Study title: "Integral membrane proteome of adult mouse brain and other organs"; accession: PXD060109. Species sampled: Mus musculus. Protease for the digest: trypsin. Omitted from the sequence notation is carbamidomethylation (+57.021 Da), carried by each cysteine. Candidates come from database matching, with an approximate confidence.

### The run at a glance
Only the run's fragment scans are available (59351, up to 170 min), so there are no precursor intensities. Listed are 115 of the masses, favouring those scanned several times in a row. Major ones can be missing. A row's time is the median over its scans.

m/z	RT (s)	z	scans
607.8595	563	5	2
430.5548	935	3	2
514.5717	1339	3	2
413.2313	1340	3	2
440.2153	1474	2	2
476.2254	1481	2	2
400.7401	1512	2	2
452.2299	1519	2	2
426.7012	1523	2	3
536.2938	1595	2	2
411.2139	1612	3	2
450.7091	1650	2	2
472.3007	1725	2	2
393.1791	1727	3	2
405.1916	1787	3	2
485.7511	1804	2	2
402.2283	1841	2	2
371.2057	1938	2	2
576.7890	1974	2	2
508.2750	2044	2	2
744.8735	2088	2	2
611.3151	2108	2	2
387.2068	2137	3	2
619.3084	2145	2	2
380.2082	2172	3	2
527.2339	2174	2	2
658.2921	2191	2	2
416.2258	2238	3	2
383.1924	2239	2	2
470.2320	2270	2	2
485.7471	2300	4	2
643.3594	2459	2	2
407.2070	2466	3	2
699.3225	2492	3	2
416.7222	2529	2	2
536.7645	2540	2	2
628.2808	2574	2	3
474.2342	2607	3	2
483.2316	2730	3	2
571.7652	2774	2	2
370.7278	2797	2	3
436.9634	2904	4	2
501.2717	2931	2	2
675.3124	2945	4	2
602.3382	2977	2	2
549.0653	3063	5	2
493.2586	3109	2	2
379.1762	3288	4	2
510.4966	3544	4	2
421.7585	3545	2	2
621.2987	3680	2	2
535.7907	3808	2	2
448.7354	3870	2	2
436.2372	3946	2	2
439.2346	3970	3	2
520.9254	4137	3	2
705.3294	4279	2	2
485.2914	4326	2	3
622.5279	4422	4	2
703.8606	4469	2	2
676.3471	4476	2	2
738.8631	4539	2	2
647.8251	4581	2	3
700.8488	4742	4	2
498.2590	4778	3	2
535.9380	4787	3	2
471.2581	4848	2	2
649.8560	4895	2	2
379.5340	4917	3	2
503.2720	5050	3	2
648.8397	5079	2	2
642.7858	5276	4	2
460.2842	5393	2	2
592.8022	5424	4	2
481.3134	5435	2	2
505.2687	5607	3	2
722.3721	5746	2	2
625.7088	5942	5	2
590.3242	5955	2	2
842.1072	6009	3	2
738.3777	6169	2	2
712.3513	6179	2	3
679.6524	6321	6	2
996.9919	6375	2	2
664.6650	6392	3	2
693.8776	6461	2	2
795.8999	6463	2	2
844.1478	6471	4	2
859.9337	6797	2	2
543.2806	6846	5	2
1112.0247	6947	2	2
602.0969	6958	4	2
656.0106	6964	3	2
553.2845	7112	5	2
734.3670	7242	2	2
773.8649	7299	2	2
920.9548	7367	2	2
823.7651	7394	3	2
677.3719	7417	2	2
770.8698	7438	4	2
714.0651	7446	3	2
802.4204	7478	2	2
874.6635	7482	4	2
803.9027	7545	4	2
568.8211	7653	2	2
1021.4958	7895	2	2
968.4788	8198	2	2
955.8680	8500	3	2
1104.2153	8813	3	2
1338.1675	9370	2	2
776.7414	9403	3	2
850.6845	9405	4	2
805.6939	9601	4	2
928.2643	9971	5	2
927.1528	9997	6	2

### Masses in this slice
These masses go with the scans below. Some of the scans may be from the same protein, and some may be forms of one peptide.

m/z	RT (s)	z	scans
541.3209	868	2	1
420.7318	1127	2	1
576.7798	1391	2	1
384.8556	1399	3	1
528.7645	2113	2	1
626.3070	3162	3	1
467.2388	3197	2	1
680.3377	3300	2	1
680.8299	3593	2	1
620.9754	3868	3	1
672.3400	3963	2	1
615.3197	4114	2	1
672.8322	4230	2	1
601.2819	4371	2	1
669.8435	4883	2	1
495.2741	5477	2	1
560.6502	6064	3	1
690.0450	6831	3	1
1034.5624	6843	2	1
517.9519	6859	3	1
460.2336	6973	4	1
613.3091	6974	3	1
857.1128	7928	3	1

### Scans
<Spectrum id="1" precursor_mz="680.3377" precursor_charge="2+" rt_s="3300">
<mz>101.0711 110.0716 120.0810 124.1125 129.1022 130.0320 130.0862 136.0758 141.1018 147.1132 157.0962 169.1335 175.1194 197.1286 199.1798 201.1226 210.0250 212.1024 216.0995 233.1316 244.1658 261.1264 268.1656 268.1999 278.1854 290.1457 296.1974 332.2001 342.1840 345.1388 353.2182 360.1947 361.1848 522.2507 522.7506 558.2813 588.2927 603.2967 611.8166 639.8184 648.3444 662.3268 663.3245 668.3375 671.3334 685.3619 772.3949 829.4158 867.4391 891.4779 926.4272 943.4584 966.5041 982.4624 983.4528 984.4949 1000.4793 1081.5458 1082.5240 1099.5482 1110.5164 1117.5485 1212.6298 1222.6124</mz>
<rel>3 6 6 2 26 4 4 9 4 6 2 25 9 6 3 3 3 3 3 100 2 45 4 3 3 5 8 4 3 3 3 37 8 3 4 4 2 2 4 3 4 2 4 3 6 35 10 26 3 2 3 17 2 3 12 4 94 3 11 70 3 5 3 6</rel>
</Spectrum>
Putative peptide: M[Oxidation]IVGNGSPNLARD (99%)
Protein: Glycerol-3-phosphate acyltransferase 3 (Gpat3, Q8C0N2)
Labelled peaks:
129.1022,int. VG-CO
157.0962,int. VG
197.1286,b2-CH4SO
212.1024,int. PN
233.1316,a2
261.1264,b2
290.1457,y2
296.1974,b3-CH4SO
332.2001,a3
342.1840,b3-H2O
353.2182,b4-CH4SO
360.1947,b3
361.1848,y3
668.3375,y6-NH3
671.3334,precursor-H2O^2
685.3619,y6
772.3949,y7
829.4158,y8
926.4272,y9-NH3
943.4584,y9
982.4624,b10-NH3
983.4528,y10-NH3
1000.4793,y10
1081.5458,y11-H2O
1082.5240,y11-NH3
1099.5482,y11
1212.6298,y12

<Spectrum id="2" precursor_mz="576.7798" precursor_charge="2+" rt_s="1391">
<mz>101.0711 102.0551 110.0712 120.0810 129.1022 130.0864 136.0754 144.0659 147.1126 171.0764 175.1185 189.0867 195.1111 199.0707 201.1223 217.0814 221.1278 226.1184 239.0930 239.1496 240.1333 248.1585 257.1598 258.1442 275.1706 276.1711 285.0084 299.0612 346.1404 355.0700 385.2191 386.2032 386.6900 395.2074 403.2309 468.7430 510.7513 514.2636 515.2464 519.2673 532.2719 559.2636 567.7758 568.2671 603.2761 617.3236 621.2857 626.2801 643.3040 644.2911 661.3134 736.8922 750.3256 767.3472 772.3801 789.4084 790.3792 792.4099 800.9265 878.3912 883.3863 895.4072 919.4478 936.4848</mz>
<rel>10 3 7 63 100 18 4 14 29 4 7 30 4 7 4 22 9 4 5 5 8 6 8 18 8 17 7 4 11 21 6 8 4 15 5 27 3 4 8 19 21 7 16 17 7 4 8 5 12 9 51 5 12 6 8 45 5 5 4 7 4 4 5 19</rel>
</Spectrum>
Putative peptide: DTFKEEQQK (99%)
Protein: Glycerol-3-phosphate acyltransferase 3 (Gpat3, Q8C0N2) (or a close relative)
Labelled peaks:
101.0711,imm. Q
102.0551,imm. E
120.0810,imm. F
129.1022,y1-H2O
130.0864,y1-NH3
147.1126,y1
189.0867,a2
199.0707,b2-H2O
217.0814,b2
257.1598,y2-H2O
258.1442,y2-NH3
275.1706,y2
276.1711,int. FK
346.1404,b3-H2O
385.2191,y3-H2O
386.2032,y3-NH3
386.6900,y6-NH3^2
395.2074,y6^2
403.2309,y3
468.7430,y7^2
510.7513,y8-NH3^2
514.2636,y4-H2O
515.2464,y4-NH3
519.2673,y8^2
532.2719,y4
567.7758,precursor-H2O^2
568.2671,precursor-NH3^2
603.2761,b5-H2O
621.2857,b5
643.3040,y5-H2O
644.2911,y5-NH3
661.3134,y5
750.3256,b6
772.3801,y6-NH3
789.4084,y6
878.3912,b7
919.4478,y7-NH3
936.4848,y7

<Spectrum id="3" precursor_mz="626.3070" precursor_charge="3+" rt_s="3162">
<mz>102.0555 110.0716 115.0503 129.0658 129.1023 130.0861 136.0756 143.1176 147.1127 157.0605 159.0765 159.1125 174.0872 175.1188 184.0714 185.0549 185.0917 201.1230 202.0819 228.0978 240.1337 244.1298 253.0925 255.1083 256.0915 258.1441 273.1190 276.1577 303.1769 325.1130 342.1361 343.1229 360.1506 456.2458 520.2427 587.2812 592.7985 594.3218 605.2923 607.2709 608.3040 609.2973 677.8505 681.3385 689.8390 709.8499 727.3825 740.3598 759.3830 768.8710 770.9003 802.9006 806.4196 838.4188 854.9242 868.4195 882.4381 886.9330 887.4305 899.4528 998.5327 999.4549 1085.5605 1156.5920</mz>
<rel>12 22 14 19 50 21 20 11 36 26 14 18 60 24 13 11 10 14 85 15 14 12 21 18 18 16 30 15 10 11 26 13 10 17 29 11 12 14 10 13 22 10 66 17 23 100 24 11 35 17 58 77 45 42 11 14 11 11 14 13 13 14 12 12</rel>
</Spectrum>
Putative peptide: NSASVGIIQRDESPM[Oxidation]EK (99%)
Protein: Glycerol-3-phosphate acyltransferase 3 (Gpat3, Q8C0N2)
Labelled peaks:
102.0555,imm. E
129.1023,y1-H2O
130.0861,y1-NH3
147.1127,y1
159.0765,int. SA
174.0872,a2
184.0714,b2-H2O
185.0549,b2-NH3
185.0917,int. SP
202.0819,b2
244.1298,int. SVG
255.1083,b3-H2O
256.0915,b3-NH3
258.1441,y2-H2O
273.1190,b3
276.1577,y2
342.1361,b4-H2O
343.1229,b4-NH3
360.1506,b4
456.2458,y4-CH4SO
520.2427,y4
607.2709,y5
677.8505,y12-CH4SO^2
681.3385,y11^2
709.8499,y12^2
727.3825,y13-CH4SO^2
759.3830,y13^2
770.9003,y14-CH4SO^2
802.9006,y14^2
806.4196,y15-CH4SO^2
838.4188,y15^2

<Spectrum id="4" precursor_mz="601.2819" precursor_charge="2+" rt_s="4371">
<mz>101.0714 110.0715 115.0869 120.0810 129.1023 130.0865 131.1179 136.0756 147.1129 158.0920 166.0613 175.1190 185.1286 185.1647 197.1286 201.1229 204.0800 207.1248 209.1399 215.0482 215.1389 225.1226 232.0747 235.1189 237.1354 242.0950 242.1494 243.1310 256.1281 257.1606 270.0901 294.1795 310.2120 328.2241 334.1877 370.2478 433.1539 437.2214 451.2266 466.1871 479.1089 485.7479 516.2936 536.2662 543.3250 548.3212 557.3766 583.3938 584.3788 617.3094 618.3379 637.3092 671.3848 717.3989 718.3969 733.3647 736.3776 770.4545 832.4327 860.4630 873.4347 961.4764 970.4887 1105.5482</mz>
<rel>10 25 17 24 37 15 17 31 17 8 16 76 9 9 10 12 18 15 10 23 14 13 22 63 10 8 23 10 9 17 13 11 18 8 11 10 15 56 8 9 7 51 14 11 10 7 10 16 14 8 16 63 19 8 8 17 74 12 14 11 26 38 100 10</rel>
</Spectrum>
Putative peptide: ACPHVWFER (99%)
Protein: Glycerol-3-phosphate acyltransferase 3 (Gpat3, Q8C0N2) (or a close relative)
Labelled peaks:
110.0715,imm. H
120.0810,imm. F
158.0920,y1-NH3
175.1190,y1
204.0800,a2
207.1248,int. PH-CO
209.1399,int. HV-CO
232.0747,b2
235.1189,int. PH
237.1354,int. HV
334.1877,int. PHV
437.2214,y6^2
451.2266,y3
466.1871,b4
485.7479,y7^2
637.3092,y4
736.3776,y5
873.4347,y6
970.4887,y7
Probable second peptide in the scan: IQEVDAQMLR (2+, m/z 601.81): b2 242.1494, y5 618.3379, y6 733.3647, y7 832.4327, y8 961.4764

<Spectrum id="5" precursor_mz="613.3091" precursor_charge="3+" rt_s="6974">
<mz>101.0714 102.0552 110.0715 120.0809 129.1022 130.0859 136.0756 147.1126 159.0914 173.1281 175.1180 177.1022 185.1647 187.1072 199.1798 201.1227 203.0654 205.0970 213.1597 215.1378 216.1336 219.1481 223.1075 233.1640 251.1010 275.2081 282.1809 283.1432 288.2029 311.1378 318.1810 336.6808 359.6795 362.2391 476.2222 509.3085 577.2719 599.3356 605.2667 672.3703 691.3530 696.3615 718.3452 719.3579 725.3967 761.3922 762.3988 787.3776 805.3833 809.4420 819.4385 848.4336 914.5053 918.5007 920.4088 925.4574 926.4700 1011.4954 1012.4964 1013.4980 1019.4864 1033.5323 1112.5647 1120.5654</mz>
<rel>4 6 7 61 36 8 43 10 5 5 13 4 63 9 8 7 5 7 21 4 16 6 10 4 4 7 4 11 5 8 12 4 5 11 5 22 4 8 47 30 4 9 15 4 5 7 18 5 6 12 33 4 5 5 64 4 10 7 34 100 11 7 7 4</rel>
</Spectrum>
Putative peptide: GRDFELSDVFYFSKK (99%)
Protein: Glycerol-3-phosphate acyltransferase 3 (Gpat3, Q8C0N2)
Labelled peaks:
102.0552,imm. E
120.0809,imm. F
129.1022,y1-H2O
130.0859,y1-NH3
136.0756,imm. Y
147.1126,y1
173.1281,int. LS-CO
201.1227,int. LS
203.0654,int. SD
216.1336,int. SK
275.2081,y2
283.1432,int. FY-CO
311.1378,int. FY
359.6795,b6^2
362.2391,y3
476.2222,b4
509.3085,y4
577.2719,a5
605.2667,b5
672.3703,y5
718.3452,b6
787.3776,b7-H2O
805.3833,b7
819.4385,y6
918.5007,y7
920.4088,b8
1019.4864,b9
1033.5323,y8
1120.5654,y9

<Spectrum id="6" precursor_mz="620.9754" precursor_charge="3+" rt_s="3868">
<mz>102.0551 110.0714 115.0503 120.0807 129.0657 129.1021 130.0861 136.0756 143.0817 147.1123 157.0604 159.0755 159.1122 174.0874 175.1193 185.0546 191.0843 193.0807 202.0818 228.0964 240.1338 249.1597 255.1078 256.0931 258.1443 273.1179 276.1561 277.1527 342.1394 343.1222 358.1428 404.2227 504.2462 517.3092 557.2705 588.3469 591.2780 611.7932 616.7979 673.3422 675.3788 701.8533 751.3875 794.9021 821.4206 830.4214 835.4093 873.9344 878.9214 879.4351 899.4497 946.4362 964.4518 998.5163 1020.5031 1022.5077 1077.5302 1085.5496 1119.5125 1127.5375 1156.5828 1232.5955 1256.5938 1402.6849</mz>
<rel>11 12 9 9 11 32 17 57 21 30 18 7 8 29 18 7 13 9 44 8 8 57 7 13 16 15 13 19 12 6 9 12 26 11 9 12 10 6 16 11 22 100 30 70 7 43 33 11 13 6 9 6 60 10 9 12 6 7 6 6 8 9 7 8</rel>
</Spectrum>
Against scan 3, this peptide measures about 15.99 Da lighter. Shared peaks include scan 3's b2, b3, y1 and y2. Moved by the same mass, divided by the ion's charge: that scan's y4 to 504.2462, y5 to 591.2780, y11^2 to 673.3422, y12^2 to 701.8533, y13^2 to 751.3875.
Putative peptide: NSASVGIIQRDESPMEK (99%)
Protein: Glycerol-3-phosphate acyltransferase 3 (Gpat3, Q8C0N2)
Labelled peaks:
102.0551,imm. E
129.1021,y1-H2O
130.0861,y1-NH3
147.1123,y1
159.0755,int. SA
174.0874,a2
185.0546,b2-NH3
202.0818,b2
255.1078,b3-H2O
256.0931,b3-NH3
258.1443,y2-H2O
273.1179,b3
276.1561,y2
342.1394,b4-H2O
343.1222,b4-NH3
358.1428,int. PME
504.2462,y4
591.2780,y5
616.7979,y10^2
673.3422,y11^2
701.8533,y12^2
751.3875,y13^2
794.9021,y14^2
821.4206,y15-H2O^2
830.4214,y15^2
873.9344,y16^2
1119.5125,y9
1232.5955,y10
1402.6849,y12

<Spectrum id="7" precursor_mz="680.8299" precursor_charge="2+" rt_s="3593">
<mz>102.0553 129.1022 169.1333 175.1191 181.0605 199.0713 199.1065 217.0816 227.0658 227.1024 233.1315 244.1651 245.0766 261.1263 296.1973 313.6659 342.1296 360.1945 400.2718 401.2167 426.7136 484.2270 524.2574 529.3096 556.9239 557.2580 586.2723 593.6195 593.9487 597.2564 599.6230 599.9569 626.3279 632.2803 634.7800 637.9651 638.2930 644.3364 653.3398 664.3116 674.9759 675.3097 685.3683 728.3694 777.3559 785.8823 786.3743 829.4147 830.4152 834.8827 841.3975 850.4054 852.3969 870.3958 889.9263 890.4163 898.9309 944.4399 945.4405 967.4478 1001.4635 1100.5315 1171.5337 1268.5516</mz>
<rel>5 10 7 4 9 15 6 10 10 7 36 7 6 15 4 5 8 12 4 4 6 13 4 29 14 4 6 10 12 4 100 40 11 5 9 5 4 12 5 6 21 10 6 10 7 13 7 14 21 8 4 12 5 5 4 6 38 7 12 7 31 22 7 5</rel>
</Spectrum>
Against scan 1, the neutral mass is about 0.98 Da heavier. Recurring here: scan 1's b2, b3, y6 and y8. Shifted by that mass: that scan's y9 to 944.4399, y10 to 1001.4635, y11 to 1100.5315.
Putative peptide: M[Oxidation]IVGN[Deamidated]GSPNLARD (80%)
Protein: Glycerol-3-phosphate acyltransferase 3 (Gpat3, Q8C0N2), if the peptide is right
Labelled peaks:
233.1315,a2
261.1263,b2
296.1973,b3-CH4SO
360.1945,b3
685.3683,y6
829.4147,y8
944.4399,y9
1001.4635,y10
1100.5315,y11

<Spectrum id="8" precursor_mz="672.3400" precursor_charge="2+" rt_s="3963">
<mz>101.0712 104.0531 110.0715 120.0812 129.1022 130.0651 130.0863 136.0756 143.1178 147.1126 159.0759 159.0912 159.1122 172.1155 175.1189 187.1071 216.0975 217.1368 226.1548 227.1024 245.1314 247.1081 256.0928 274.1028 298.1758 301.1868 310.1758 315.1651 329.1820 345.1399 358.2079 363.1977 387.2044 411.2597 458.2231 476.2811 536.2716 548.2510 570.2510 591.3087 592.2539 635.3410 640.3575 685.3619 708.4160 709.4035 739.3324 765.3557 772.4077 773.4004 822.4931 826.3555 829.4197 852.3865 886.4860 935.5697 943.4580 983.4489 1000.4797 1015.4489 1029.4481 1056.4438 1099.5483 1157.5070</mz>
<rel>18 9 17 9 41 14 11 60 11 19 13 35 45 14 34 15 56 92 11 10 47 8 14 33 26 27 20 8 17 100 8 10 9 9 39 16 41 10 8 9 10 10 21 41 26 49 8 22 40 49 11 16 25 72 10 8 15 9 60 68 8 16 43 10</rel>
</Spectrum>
Compared with scan 1, this peptide measures about 16.00 Da lighter. Shared peaks include scan 1's y6, y8, y9, y10 and y11. Moved by the same mass: scan 1's b2 to 245.1314.
Putative peptide: MIVGNGSPNLARD (99%)
Protein: Glycerol-3-phosphate acyltransferase 3 (Gpat3, Q8C0N2)
Labelled peaks:
104.0531,imm. M
217.1368,a2
245.1314,b2
685.3619,y6
829.4197,y8
943.4580,y9
983.4489,y10-NH3
1000.4797,y10
1099.5483,y11

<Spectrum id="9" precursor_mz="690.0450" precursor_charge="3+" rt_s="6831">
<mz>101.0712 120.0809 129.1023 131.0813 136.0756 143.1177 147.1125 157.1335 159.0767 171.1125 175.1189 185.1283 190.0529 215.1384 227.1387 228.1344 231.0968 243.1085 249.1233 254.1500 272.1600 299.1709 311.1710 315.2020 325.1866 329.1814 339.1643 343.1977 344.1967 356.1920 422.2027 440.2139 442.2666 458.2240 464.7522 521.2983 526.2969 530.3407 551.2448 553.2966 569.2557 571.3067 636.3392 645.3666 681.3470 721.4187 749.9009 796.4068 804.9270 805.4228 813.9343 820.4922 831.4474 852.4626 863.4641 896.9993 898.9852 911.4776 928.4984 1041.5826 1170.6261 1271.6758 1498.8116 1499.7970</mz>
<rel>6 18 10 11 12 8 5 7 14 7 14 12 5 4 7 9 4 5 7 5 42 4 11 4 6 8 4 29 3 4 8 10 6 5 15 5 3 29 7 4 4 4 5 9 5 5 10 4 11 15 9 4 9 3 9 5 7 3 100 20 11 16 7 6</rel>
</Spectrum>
Putative peptide: SAIAVQGGLTELPWDGGLKR (99%)
Protein: Glycerol-3-phosphate acyltransferase 3 (Gpat3, Q8C0N2)
Labelled peaks:
101.0712,imm. Q
131.0813,a2
143.1177,int. AV-CO
157.1335,int. AI-CO
159.0767,b2
171.1125,int. AV
175.1189,y1
185.1283,int. AI
215.1384,int. LT
228.1344,int. VQ
231.0968,int. TE
243.1085,int. QGG
254.1500,b3-H2O
272.1600,b3
299.1709,int. AVQ
315.2020,a4
325.1866,b4-H2O
329.1814,int. GGLT
343.1977,b4
356.1920,int. AVQG
442.2666,b5
464.7522,y8^2
521.2983,y9^2
530.3407,y5
553.2966,b6-NH3
636.3392,y11^2
645.3666,y6
749.9009,y14^2
804.9270,y15-H2O^2
805.4228,y15-NH3^2
813.9343,y15^2
831.4474,y7
863.4641,y16^2
898.9852,y17^2
911.4776,y8-NH3
928.4984,y8
1041.5826,y9
1170.6261,y10
1271.6758,y11
1498.8116,y14

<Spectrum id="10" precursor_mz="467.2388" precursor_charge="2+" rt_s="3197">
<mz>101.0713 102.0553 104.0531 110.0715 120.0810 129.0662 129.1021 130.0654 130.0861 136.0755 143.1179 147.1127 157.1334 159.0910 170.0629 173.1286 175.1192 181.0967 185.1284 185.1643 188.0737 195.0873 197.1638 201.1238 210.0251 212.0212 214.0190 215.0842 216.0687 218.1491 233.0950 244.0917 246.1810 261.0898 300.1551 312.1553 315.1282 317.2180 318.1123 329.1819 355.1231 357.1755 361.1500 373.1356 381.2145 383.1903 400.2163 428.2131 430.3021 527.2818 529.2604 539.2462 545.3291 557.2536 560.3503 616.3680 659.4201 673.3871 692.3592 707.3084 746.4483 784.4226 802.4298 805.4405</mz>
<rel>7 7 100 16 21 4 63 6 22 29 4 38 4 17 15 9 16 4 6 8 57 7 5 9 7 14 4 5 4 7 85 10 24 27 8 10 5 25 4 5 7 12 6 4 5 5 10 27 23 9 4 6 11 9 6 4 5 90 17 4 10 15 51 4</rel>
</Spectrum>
Putative peptide: MEGADLAVK (99%)
Protein: Glycerol-3-phosphate acyltransferase 3 (Gpat3, Q8C0N2)
Labelled peaks:
101.0713,int. GA-CO
102.0553,imm. E
104.0531,imm. M
129.0662,int. GA
129.1021,y1-H2O
130.0861,y1-NH3
147.1127,y1
157.1334,int. LA-CO
185.1284,int. LA
233.0950,a2
244.0917,int. GAD
246.1810,y2
261.0898,b2
300.1551,int. ADL
317.2180,y3
318.1123,b3
357.1755,int. GADL
373.1356,int. EGAD
430.3021,y4
545.3291,y5
616.3680,y6
673.3871,y7
784.4226,y8-H2O
802.4298,y8

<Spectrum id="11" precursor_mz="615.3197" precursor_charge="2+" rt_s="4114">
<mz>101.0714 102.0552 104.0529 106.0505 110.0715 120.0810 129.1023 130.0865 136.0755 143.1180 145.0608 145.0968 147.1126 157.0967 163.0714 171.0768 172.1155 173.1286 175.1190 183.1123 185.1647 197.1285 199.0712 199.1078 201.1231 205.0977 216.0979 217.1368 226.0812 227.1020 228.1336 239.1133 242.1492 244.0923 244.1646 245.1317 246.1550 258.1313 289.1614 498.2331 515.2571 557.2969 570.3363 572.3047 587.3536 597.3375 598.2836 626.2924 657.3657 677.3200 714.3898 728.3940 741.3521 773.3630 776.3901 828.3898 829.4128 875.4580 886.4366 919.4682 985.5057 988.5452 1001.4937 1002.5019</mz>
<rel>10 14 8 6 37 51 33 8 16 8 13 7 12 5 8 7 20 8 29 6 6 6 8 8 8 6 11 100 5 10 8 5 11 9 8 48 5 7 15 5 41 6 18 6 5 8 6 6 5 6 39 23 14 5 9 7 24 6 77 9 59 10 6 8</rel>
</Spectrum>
Against scan 8, the neutral mass is about 114.04 Da lighter. Recurring here: scan 8's b2. Shifted by that mass: scan 8's y9 to 829.4128 (y8 here), y10 to 886.4366 (y9 here), y11 to 985.5057 (y10 here).
Putative peptide: MIVGN[Deamidated]GSPNLAR (99%)
Protein: Glycerol-3-phosphate acyltransferase 3 (Gpat3, Q8C0N2)
Labelled peaks:
104.0529,imm. M
129.1023,int. VG-CO
145.0608,int. GS
157.0967,int. VG
175.1190,y1
217.1368,a2
228.1336,int. NL
245.1317,b2
246.1550,y2
498.2331,b5-H2O
570.3363,y5
657.3657,y6
714.3898,y7
829.4128,y8
886.4366,y9
985.5057,y10

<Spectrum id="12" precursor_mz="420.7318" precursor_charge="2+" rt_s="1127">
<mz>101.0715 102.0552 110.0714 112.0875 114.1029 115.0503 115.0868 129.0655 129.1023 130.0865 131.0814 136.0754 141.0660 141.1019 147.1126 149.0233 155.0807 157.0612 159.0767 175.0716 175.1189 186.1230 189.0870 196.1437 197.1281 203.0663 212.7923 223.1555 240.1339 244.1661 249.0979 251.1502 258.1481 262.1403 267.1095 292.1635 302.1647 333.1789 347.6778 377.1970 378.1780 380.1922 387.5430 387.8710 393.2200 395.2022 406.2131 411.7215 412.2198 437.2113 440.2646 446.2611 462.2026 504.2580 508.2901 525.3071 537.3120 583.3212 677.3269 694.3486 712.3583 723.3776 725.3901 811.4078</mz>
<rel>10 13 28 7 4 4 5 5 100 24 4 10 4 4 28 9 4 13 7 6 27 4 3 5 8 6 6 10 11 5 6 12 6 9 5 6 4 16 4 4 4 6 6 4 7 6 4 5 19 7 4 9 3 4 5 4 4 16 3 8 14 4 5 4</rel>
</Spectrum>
Putative peptide: KEHIADK (99%)
Protein: Glycerol-3-phosphate acyltransferase 3 (Gpat3, Q8C0N2)
Labelled peaks:
102.0552,imm. E
110.0714,imm. H
129.1023,y1-H2O
130.0865,y1-NH3
147.1126,y1
240.1339,b2-H2O
258.1481,b2
262.1403,y2
292.1635,y5^2
333.1789,y3
347.6778,b6^2
377.1970,b3-H2O
378.1780,b3-NH3
380.1922,int. EHI
395.2022,b3
411.7215,precursor-H2O^2
412.2198,precursor-NH3^2
437.2113,int. HIAD
446.2611,y4
508.2901,b4
583.3212,y5
677.3269,b6-NH3
694.3486,b6
712.3583,y6

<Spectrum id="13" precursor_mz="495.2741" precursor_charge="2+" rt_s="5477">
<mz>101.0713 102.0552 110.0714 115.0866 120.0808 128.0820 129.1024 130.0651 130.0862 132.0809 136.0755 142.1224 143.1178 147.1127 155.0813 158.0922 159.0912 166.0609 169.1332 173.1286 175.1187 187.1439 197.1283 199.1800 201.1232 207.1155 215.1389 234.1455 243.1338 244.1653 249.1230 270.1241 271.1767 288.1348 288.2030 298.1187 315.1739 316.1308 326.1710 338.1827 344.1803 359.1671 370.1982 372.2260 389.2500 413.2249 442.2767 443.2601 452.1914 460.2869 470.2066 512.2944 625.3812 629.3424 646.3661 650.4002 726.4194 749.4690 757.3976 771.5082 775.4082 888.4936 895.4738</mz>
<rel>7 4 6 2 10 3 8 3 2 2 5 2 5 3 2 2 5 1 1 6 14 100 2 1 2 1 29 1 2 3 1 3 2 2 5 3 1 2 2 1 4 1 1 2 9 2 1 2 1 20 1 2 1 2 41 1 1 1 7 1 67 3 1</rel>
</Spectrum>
Putative peptide: TLEWATLR (99%)
Protein: Glycerol-3-phosphate acyltransferase 3 (Gpat3, Q8C0N2)
Labelled peaks:
102.0552,imm. E
158.0922,y1-NH3
159.0912,imm. W
175.1187,y1
187.1439,a2
197.1283,b2-H2O
215.1389,b2
243.1338,int. LE
271.1767,y2-NH3
288.1348,int. EW-CO
288.2030,y2
298.1187,int. EW-H2O
315.1739,y5-NH3^2
316.1308,int. EW
326.1710,b3-H2O
344.1803,b3
372.2260,y3-NH3
389.2500,y3
442.2767,y4-H2O
443.2601,y4-NH3
460.2869,y4
629.3424,y5-NH3
646.3661,y5
757.3976,y6-H2O
775.4082,y6
888.4936,y7

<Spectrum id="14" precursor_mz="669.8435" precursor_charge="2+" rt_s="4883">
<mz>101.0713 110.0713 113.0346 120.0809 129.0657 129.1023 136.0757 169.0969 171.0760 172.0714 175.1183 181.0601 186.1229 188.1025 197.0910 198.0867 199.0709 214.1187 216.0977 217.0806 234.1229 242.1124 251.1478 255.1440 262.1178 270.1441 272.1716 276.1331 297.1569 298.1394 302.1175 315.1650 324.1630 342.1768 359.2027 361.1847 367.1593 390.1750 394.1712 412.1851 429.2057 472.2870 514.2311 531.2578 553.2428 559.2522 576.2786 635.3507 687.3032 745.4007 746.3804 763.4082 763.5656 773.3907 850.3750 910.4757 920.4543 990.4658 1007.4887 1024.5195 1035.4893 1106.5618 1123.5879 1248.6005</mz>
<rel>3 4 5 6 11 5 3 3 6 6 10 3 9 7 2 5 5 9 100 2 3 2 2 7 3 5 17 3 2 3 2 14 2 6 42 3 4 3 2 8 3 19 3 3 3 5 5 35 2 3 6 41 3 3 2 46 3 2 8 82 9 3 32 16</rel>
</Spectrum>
Putative peptide: TNVNFQYISPR (99%)
Protein: Glycerol-3-phosphate acyltransferase 3 (Gpat3, Q8C0N2)
Labelled peaks:
101.0713,imm. Q
120.0809,imm. F
136.0757,imm. Y
175.1183,y1
186.1229,int. NV-CO
188.1025,a2
198.0867,b2-H2O
199.0709,b2-NH3
214.1187,int. NV
216.0977,b2
234.1229,int. NF-CO
255.1440,y2-NH3
262.1178,int. NF
272.1716,y2
276.1331,int. FQ
297.1569,b3-H2O
298.1394,b3-NH3
315.1650,b3
342.1768,y3-NH3
359.2027,y3
361.1847,int. VNF
390.1750,int. NFQ
412.1851,b4-NH3
429.2057,b4
472.2870,y4
553.2428,int. NFQY
559.2522,b5-NH3
576.2786,b5
635.3507,y5
687.3032,b6-NH3
745.4007,y6-H2O
746.3804,y6-NH3
763.4082,y6
850.3750,b7-NH3
910.4757,y7
1007.4887,y8-NH3
1024.5195,y8
1106.5618,y9-NH3
1123.5879,y9

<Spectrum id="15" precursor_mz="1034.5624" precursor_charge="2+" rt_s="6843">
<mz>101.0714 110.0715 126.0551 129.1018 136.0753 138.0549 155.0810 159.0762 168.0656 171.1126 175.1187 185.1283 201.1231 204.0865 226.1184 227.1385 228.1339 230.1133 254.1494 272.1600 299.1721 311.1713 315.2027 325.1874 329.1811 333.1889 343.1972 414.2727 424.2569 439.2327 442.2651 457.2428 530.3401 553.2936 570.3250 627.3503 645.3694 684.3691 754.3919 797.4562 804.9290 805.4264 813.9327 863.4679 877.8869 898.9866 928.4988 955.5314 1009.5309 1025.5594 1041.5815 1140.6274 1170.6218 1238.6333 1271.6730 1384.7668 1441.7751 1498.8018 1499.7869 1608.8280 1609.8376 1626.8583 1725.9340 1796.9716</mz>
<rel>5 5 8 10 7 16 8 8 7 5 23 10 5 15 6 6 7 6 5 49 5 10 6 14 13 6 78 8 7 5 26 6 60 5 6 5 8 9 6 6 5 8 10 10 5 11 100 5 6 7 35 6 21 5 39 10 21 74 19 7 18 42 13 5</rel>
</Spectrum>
Same neutral mass as scan 9, in a different charge state and at about the same time. Recurring here: scan 9's y8, y9, y10, y11, y14, y15^2, y16^2 and y17^2.
Putative peptide: SAIAVQGGLTELPWDGGLKR (99%)
Protein: Glycerol-3-phosphate acyltransferase 3 (Gpat3, Q8C0N2)
Labelled peaks:
101.0714,imm. Q
159.0762,b2
171.1126,int. AV
175.1187,y1
185.1283,int. AI
228.1339,int. VQ
254.1494,b3-H2O
272.1600,b3
299.1721,int. AVQ
315.2027,a4
325.1874,b4-H2O
329.1811,int. GGLT
343.1972,b4
414.2727,a5
424.2569,b5-H2O
442.2651,b5
530.3401,y5
553.2936,b6-NH3
570.3250,b6
627.3503,b7
645.3694,y6
684.3691,b8
797.4562,b9
804.9290,y15-H2O^2
805.4264,y15-NH3^2
813.9327,y15^2
863.4679,y16^2
898.9866,y17^2
928.4988,y8
955.5314,y18^2
1009.5309,b11-H2O
1025.5594,precursor-H2O^2
1041.5815,y9
1140.6274,b12
1170.6218,y10
1271.6730,y11
1384.7668,y12
1441.7751,y13
1498.8018,y14
1609.8376,y15-NH3
1626.8583,y15
1725.9340,y16
1796.9716,y17

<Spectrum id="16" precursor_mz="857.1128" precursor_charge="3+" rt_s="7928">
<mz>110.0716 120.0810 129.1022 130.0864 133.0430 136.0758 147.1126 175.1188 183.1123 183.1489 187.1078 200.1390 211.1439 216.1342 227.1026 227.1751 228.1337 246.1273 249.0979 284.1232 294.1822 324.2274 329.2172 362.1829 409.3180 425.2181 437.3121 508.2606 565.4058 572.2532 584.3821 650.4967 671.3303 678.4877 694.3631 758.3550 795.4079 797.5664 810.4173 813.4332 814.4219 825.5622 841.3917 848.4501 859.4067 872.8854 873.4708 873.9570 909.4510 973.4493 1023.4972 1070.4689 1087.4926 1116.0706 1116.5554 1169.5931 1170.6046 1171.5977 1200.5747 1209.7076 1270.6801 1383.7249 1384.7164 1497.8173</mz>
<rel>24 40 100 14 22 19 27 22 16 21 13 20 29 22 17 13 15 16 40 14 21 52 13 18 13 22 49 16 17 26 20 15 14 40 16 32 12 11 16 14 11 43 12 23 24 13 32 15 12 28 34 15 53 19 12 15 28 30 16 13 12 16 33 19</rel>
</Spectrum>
Putative peptide: KLPILIFPEGTCINNTSVM[Oxidation]MFK (95%)
Protein: Glycerol-3-phosphate acyltransferase 3 (Gpat3, Q8C0N2) (or a close relative)
Labelled peaks:
120.0810,imm. F
129.1022,y1-H2O
130.0864,y1-NH3
133.0430,imm. C(cam)
147.1126,y1
284.1232,int. PEG
294.1822,y2
324.2274,int. LPI
425.2181,y3
437.3121,int. LPIL
508.2606,y4-CH4SO
565.4058,b5
572.2532,y4
584.3821,int. PILIF
650.4967,a6
671.3303,y5
678.4877,b6
694.3631,y6-CH4SO
758.3550,y6
795.4079,y7-CH4SO
797.5664,a7
825.5622,b7
841.3917,y7-H2O
859.4067,y7
872.8854,y15^2
909.4510,y8-CH4SO
973.4493,y8
1023.4972,y9-CH4SO
1070.4689,y9-NH3
1087.4926,y9
1116.0706,y19^2
1200.5747,y10
1209.7076,b11

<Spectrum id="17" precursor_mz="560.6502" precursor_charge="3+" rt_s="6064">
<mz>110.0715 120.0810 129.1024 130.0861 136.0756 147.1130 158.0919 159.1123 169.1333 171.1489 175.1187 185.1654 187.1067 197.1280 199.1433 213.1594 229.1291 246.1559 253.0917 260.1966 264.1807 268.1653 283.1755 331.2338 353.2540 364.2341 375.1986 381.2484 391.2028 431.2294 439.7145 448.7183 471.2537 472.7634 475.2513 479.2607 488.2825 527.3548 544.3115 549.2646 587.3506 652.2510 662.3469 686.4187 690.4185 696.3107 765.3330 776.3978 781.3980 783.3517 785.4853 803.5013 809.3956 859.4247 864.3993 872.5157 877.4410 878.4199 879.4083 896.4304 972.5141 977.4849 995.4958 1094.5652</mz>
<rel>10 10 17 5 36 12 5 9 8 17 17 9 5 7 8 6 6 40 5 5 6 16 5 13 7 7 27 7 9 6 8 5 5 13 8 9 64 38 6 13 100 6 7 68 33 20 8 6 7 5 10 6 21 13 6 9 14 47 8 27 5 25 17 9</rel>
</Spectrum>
Putative peptide: KGSFEIGGTIYPVAIK (99%)
Protein: Glycerol-3-phosphate acyltransferase 3 (Gpat3, Q8C0N2)
Labelled peaks:
120.0810,imm. F
129.1024,y1-H2O
130.0861,y1-NH3
136.0756,imm. Y
147.1130,y1
260.1966,y2
264.1807,y5^2
268.1653,int. PVA
331.2338,y3
381.2484,int. PVAI
431.2294,int. YPVA
475.2513,int. TIYP
527.3548,y5
549.2646,b5
662.3469,b6
690.4185,y6
776.3978,b8
803.5013,y7
859.4247,b9-H2O
877.4410,b9
972.5141,b10-H2O

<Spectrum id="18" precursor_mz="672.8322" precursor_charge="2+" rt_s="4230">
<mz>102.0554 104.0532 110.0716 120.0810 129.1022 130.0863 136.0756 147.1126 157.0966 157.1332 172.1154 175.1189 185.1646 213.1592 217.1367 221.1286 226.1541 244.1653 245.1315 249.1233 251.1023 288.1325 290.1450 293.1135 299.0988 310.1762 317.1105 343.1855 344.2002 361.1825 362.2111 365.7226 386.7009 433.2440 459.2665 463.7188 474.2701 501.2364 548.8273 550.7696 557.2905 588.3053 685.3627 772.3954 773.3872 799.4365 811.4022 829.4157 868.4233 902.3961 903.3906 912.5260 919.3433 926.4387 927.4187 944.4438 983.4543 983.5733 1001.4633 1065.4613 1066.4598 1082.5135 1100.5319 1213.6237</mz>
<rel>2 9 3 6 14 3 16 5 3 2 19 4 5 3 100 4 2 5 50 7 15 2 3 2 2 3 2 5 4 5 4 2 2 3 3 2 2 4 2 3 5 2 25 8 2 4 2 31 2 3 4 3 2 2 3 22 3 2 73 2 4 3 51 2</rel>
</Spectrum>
Against scan 8, the neutral mass is about 0.98 Da heavier. Recurring here: scan 8's b2, y6 and y8. Shifted by that mass: scan 8's y9 to 944.4438, y10 to 1001.4633, y11 to 1100.5319.
Putative peptide: MIVGN[Deamidated]GSPNLARD (99%)
Protein: Glycerol-3-phosphate acyltransferase 3 (Gpat3, Q8C0N2)
Labelled peaks:
104.0532,imm. M
129.1022,int. VG-CO
157.0966,int. VG
185.1646,int. IV-CO
213.1592,int. IV
217.1367,a2
245.1315,b2
290.1450,y2
317.1105,int. GN[Deamidated]GS
343.1855,y6^2
344.2002,b3
361.1825,y3
386.7009,y7^2
463.7188,y9-H2O^2
474.2701,y4
501.2364,y10^2
550.7696,y11^2
588.3053,y5
685.3627,y6
772.3954,y7
811.4022,y8-H2O
829.4157,y8
926.4387,y9-H2O
927.4187,y9-NH3
944.4438,y9
983.4543,y10-H2O
1001.4633,y10
1082.5135,y11-H2O
1100.5319,y11
1213.6237,y12

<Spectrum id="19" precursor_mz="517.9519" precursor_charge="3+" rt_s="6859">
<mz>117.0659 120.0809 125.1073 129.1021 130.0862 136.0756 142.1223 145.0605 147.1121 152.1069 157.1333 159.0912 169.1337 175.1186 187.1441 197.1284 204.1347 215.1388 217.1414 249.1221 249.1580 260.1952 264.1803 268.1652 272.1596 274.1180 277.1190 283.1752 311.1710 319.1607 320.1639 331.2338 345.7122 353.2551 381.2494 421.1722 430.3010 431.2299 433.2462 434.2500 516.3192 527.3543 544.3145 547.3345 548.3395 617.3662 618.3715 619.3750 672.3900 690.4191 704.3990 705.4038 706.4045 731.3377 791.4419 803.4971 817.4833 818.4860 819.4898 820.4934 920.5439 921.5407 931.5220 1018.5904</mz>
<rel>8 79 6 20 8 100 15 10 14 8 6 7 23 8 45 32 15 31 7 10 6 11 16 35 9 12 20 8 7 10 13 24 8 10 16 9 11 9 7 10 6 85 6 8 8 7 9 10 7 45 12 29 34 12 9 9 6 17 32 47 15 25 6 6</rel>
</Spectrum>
Relative to scan 17, the neutral mass is about 128.09 Da lighter. The peaks in common include that scan's y1, y2, y3, y5, y5^2, y6 and y7. Shifted by that mass: that scan's b5 to 421.1722 (b4 here).
Putative peptide: GSFEIGGTIYPVAIK (99%)
Protein: Glycerol-3-phosphate acyltransferase 3 (Gpat3, Q8C0N2)
Labelled peaks:
117.0659,a2
120.0809,imm. F
129.1021,y1-H2O
130.0862,y1-NH3
136.0756,imm. Y
145.0605,b2
147.1121,y1
169.1337,int. PV-CO
187.1441,int. TI-CO
197.1284,int. PV
215.1388,int. TI
249.1221,int. FE-CO
260.1952,y2
264.1803,y5^2
268.1652,int. PVA
272.1596,int. GTI
274.1180,b3-H2O
277.1190,int. FE
331.2338,y3
345.7122,y6^2
381.2494,int. PVAI
421.1722,b4
430.3010,y4
431.2299,int. YPVA
527.3543,y5
690.4191,y6
704.3990,y13^2
731.3377,b8-H2O
803.4971,y7
1018.5904,y10

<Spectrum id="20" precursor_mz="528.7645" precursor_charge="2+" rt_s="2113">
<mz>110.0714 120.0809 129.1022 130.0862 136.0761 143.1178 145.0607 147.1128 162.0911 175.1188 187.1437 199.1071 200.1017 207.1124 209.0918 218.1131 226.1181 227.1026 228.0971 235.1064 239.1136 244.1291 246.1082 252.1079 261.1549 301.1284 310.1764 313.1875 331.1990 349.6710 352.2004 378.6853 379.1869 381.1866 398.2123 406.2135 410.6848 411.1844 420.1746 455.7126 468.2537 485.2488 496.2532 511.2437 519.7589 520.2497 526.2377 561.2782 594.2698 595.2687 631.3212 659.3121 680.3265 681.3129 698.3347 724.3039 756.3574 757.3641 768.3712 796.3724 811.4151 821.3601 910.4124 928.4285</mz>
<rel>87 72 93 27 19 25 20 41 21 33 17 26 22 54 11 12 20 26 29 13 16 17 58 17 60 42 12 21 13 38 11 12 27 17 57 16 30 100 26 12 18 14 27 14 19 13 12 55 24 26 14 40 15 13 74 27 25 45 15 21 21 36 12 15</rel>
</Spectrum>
Putative peptide: SGTIHYHNK (99%)
Protein: Glycerol-3-phosphate acyltransferase 3 (Gpat3, Q8C0N2)
Labelled peaks:
110.0714,imm. H
129.1022,y1-H2O
130.0862,y1-NH3
136.0761,imm. Y
145.0607,b2
147.1128,y1
218.1131,a3
228.0971,b3-H2O
244.1291,y2-NH3
246.1082,b3
252.1079,int. HN
261.1549,y2
301.1284,int. HY
349.6710,y5^2
352.2004,int. TIH
381.1866,y3-NH3
398.2123,y3
406.2135,y6^2
455.7126,b8^2
468.2537,a5
485.2488,y8^2
496.2532,b5
519.7589,precursor-H2O^2
520.2497,precursor-NH3^2
561.2782,y4
631.3212,a6
659.3121,b6
681.3129,y5-NH3
698.3347,y5
796.3724,b7
811.4151,y6
910.4124,b8

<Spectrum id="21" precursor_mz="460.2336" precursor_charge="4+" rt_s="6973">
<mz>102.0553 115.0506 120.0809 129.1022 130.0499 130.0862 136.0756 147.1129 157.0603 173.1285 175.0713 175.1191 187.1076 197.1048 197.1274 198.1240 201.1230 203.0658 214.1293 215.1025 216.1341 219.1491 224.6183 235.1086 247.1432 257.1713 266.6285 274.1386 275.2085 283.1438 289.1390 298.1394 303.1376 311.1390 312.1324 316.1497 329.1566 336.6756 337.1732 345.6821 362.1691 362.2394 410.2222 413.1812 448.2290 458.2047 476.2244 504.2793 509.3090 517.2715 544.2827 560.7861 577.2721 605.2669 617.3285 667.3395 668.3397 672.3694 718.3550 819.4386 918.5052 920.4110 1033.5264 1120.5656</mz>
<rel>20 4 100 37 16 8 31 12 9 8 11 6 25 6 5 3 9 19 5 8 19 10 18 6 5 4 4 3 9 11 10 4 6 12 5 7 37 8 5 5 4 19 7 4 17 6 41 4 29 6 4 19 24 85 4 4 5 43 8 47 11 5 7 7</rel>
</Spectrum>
Same neutral mass as scan 5, at another charge and at about the same time. The peaks in common include that scan's y2, y3, y4, y5, y6, y7, y8 and y9.
Putative peptide: GRDFELSDVFYFSKK (99%)
Protein: Glycerol-3-phosphate acyltransferase 3 (Gpat3, Q8C0N2)
Labelled peaks:
102.0553,imm. E
120.0809,imm. F
129.1022,y1-H2O
130.0862,y1-NH3
136.0756,imm. Y
147.1129,y1
173.1285,int. LS-CO
175.0713,int. SD-CO
187.1076,int. DV-CO
197.1048,b2-NH3
198.1240,int. SK-H2O
201.1230,int. LS
203.0658,int. SD
214.1293,b2
215.1025,int. DV
216.1341,int. SK
219.1491,int. VF-CO
235.1086,int. FS
247.1432,int. VF
275.2085,y2
283.1438,int. FY-CO
298.1394,int. LSD-H2O
303.1376,b5^2
311.1390,int. FY
312.1324,b3-NH3
316.1497,int. LSD
329.1566,b3
362.1691,int. DVF
362.2394,y3
410.2222,y6^2
448.2290,a4
458.2047,int. FYF
476.2244,b4
509.3090,y4
517.2715,y8^2
560.7861,y9^2
577.2721,a5
605.2669,b5
617.3285,y10^2
672.3694,y5
718.3550,b6
819.4386,y6
918.5052,y7
920.4110,b8
1033.5264,y8
1120.5656,y9

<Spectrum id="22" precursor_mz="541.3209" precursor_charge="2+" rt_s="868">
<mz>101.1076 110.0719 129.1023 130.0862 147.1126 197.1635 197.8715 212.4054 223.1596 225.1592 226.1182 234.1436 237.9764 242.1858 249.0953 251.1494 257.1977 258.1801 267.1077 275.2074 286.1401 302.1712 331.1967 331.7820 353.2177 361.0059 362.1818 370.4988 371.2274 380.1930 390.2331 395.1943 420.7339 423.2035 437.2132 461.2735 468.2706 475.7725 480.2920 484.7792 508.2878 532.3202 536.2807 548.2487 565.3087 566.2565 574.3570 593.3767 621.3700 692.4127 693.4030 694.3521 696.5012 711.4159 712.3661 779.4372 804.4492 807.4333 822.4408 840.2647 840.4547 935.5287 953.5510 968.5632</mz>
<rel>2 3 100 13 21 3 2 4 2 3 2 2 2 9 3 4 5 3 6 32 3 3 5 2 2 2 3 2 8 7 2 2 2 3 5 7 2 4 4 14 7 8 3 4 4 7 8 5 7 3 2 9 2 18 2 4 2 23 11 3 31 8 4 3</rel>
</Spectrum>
Relative to scan 12, this peptide measures about 241.18 Da heavier. Recurring here: that scan's y1. Moved by the same mass, divided by the ion's charge: scan 12's b6 to 935.5287 (b8 here), b6^2 to 468.2706 (b8^2 here), y3 to 574.3570 (y5 here).
Putative peptide: LKEHIADKK (99%)
Protein: Glycerol-3-phosphate acyltransferase 3 (Gpat3, Q8C0N2)
Labelled peaks:
101.1076,imm. K
110.0719,imm. H
129.1023,y1-H2O
130.0862,y1-NH3
147.1126,y1
225.1592,b2-NH3
242.1858,b2
251.1494,int. HI
257.1977,y2-H2O
258.1801,y2-NH3
267.1077,int. EH
275.2074,y2
353.2177,b3-H2O
362.1818,int. EHI-H2O
371.2274,b3
380.1930,int. EHI
390.2331,y3
420.7339,y7^2
437.2132,int. HIAD
461.2735,y4
468.2706,b8^2
475.7725,y8-H2O^2
480.2920,a4
484.7792,y8^2
508.2878,b4
532.3202,precursor-H2O^2
574.3570,y5
593.3767,a5
621.3700,b5
692.4127,b6
693.4030,y6-H2O
711.4159,y6
779.4372,a7
807.4333,b7
822.4408,y7-H2O
840.4547,y7
935.5287,b8
968.5632,y8

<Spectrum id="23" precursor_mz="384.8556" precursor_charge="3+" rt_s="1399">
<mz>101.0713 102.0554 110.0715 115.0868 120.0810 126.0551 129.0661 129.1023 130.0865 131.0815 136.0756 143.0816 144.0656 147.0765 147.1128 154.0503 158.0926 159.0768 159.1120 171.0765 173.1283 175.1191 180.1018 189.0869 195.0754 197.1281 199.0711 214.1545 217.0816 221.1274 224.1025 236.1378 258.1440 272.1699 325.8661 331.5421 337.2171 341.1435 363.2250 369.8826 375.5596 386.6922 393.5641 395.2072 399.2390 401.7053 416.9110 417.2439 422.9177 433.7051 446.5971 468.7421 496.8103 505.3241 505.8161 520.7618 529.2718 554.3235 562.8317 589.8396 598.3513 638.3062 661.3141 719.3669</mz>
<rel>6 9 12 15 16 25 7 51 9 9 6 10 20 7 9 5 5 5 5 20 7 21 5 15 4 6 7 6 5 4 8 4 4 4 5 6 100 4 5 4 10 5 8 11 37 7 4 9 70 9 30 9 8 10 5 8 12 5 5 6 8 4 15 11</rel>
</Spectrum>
Same neutral mass as scan 2, at another charge and at about the same time. Shared peaks include scan 2's b2, y1, y5, y6^2 and y7^2.
Putative peptide: DTFKEEQQK (90%)
Protein: Glycerol-3-phosphate acyltransferase 3 (Gpat3, Q8C0N2) (or a close relative)
Labelled peaks:
101.0713,imm. Q
102.0554,imm. E
120.0810,imm. F
129.1023,y1-H2O
130.0865,y1-NH3
147.1128,y1
189.0869,a2
199.0711,b2-H2O
217.0816,b2
258.1440,y2-NH3
386.6922,y6-NH3^2
395.2072,y6^2
468.7421,y7^2
661.3141,y5

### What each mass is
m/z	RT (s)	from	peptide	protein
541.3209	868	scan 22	LKEHIADKK	Gpat3
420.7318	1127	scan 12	KEHIADK	Gpat3
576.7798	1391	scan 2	DTFKEEQQK	Gpat3 (or a close relative)
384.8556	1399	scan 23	DTFKEEQQK	Gpat3 (or a close relative)
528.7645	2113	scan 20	SGTIHYHNK	Gpat3
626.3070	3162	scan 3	NSASVGIIQRDESPM[Oxidation]EK	Gpat3
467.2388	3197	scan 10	MEGADLAVK	Gpat3
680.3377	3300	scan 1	M[Oxidation]IVGNGSPNLARD	Gpat3
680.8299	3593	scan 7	M[Oxidation]IVGN[Deamidated]GSPNLARD (uncertain)	Gpat3, if the peptide is right
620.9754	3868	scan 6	NSASVGIIQRDESPMEK	Gpat3
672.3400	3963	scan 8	MIVGNGSPNLARD	Gpat3
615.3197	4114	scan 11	MIVGN[Deamidated]GSPNLAR	Gpat3
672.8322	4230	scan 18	MIVGN[Deamidated]GSPNLARD	Gpat3
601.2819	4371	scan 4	ACPHVWFER	Gpat3 (or a close relative)
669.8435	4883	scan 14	TNVNFQYISPR	Gpat3
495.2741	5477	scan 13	TLEWATLR	Gpat3
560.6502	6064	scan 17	KGSFEIGGTIYPVAIK	Gpat3
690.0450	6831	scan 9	SAIAVQGGLTELPWDGGLKR	Gpat3
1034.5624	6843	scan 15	SAIAVQGGLTELPWDGGLKR	Gpat3
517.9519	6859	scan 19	GSFEIGGTIYPVAIK	Gpat3
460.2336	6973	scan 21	GRDFELSDVFYFSKK	Gpat3
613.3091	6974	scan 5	GRDFELSDVFYFSKK	Gpat3
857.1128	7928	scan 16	KLPILIFPEGTCINNTSVM[Oxidation]MFK	Gpat3 (or a close relative)

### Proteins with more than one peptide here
- Scans 1, 2, 3, 4, 5, 6, 8, 9, 10, 11, 12, 13, 14, 15, 16, 17, 18, 19, 20, 21, 22 and 23: 16 peptides of Glycerol-3-phosphate acyltransferase 3 (Gpat3, Q8C0N2). These scans cover residues 1-9, 45-52, 65-81, 88-102, 130-140, 207-215, 265-273, 286-332, 389-408, 413-421 and 426-438 of its 438 residues. 3 of the peptides could also come from a close relative. Scan 7 may belong here too.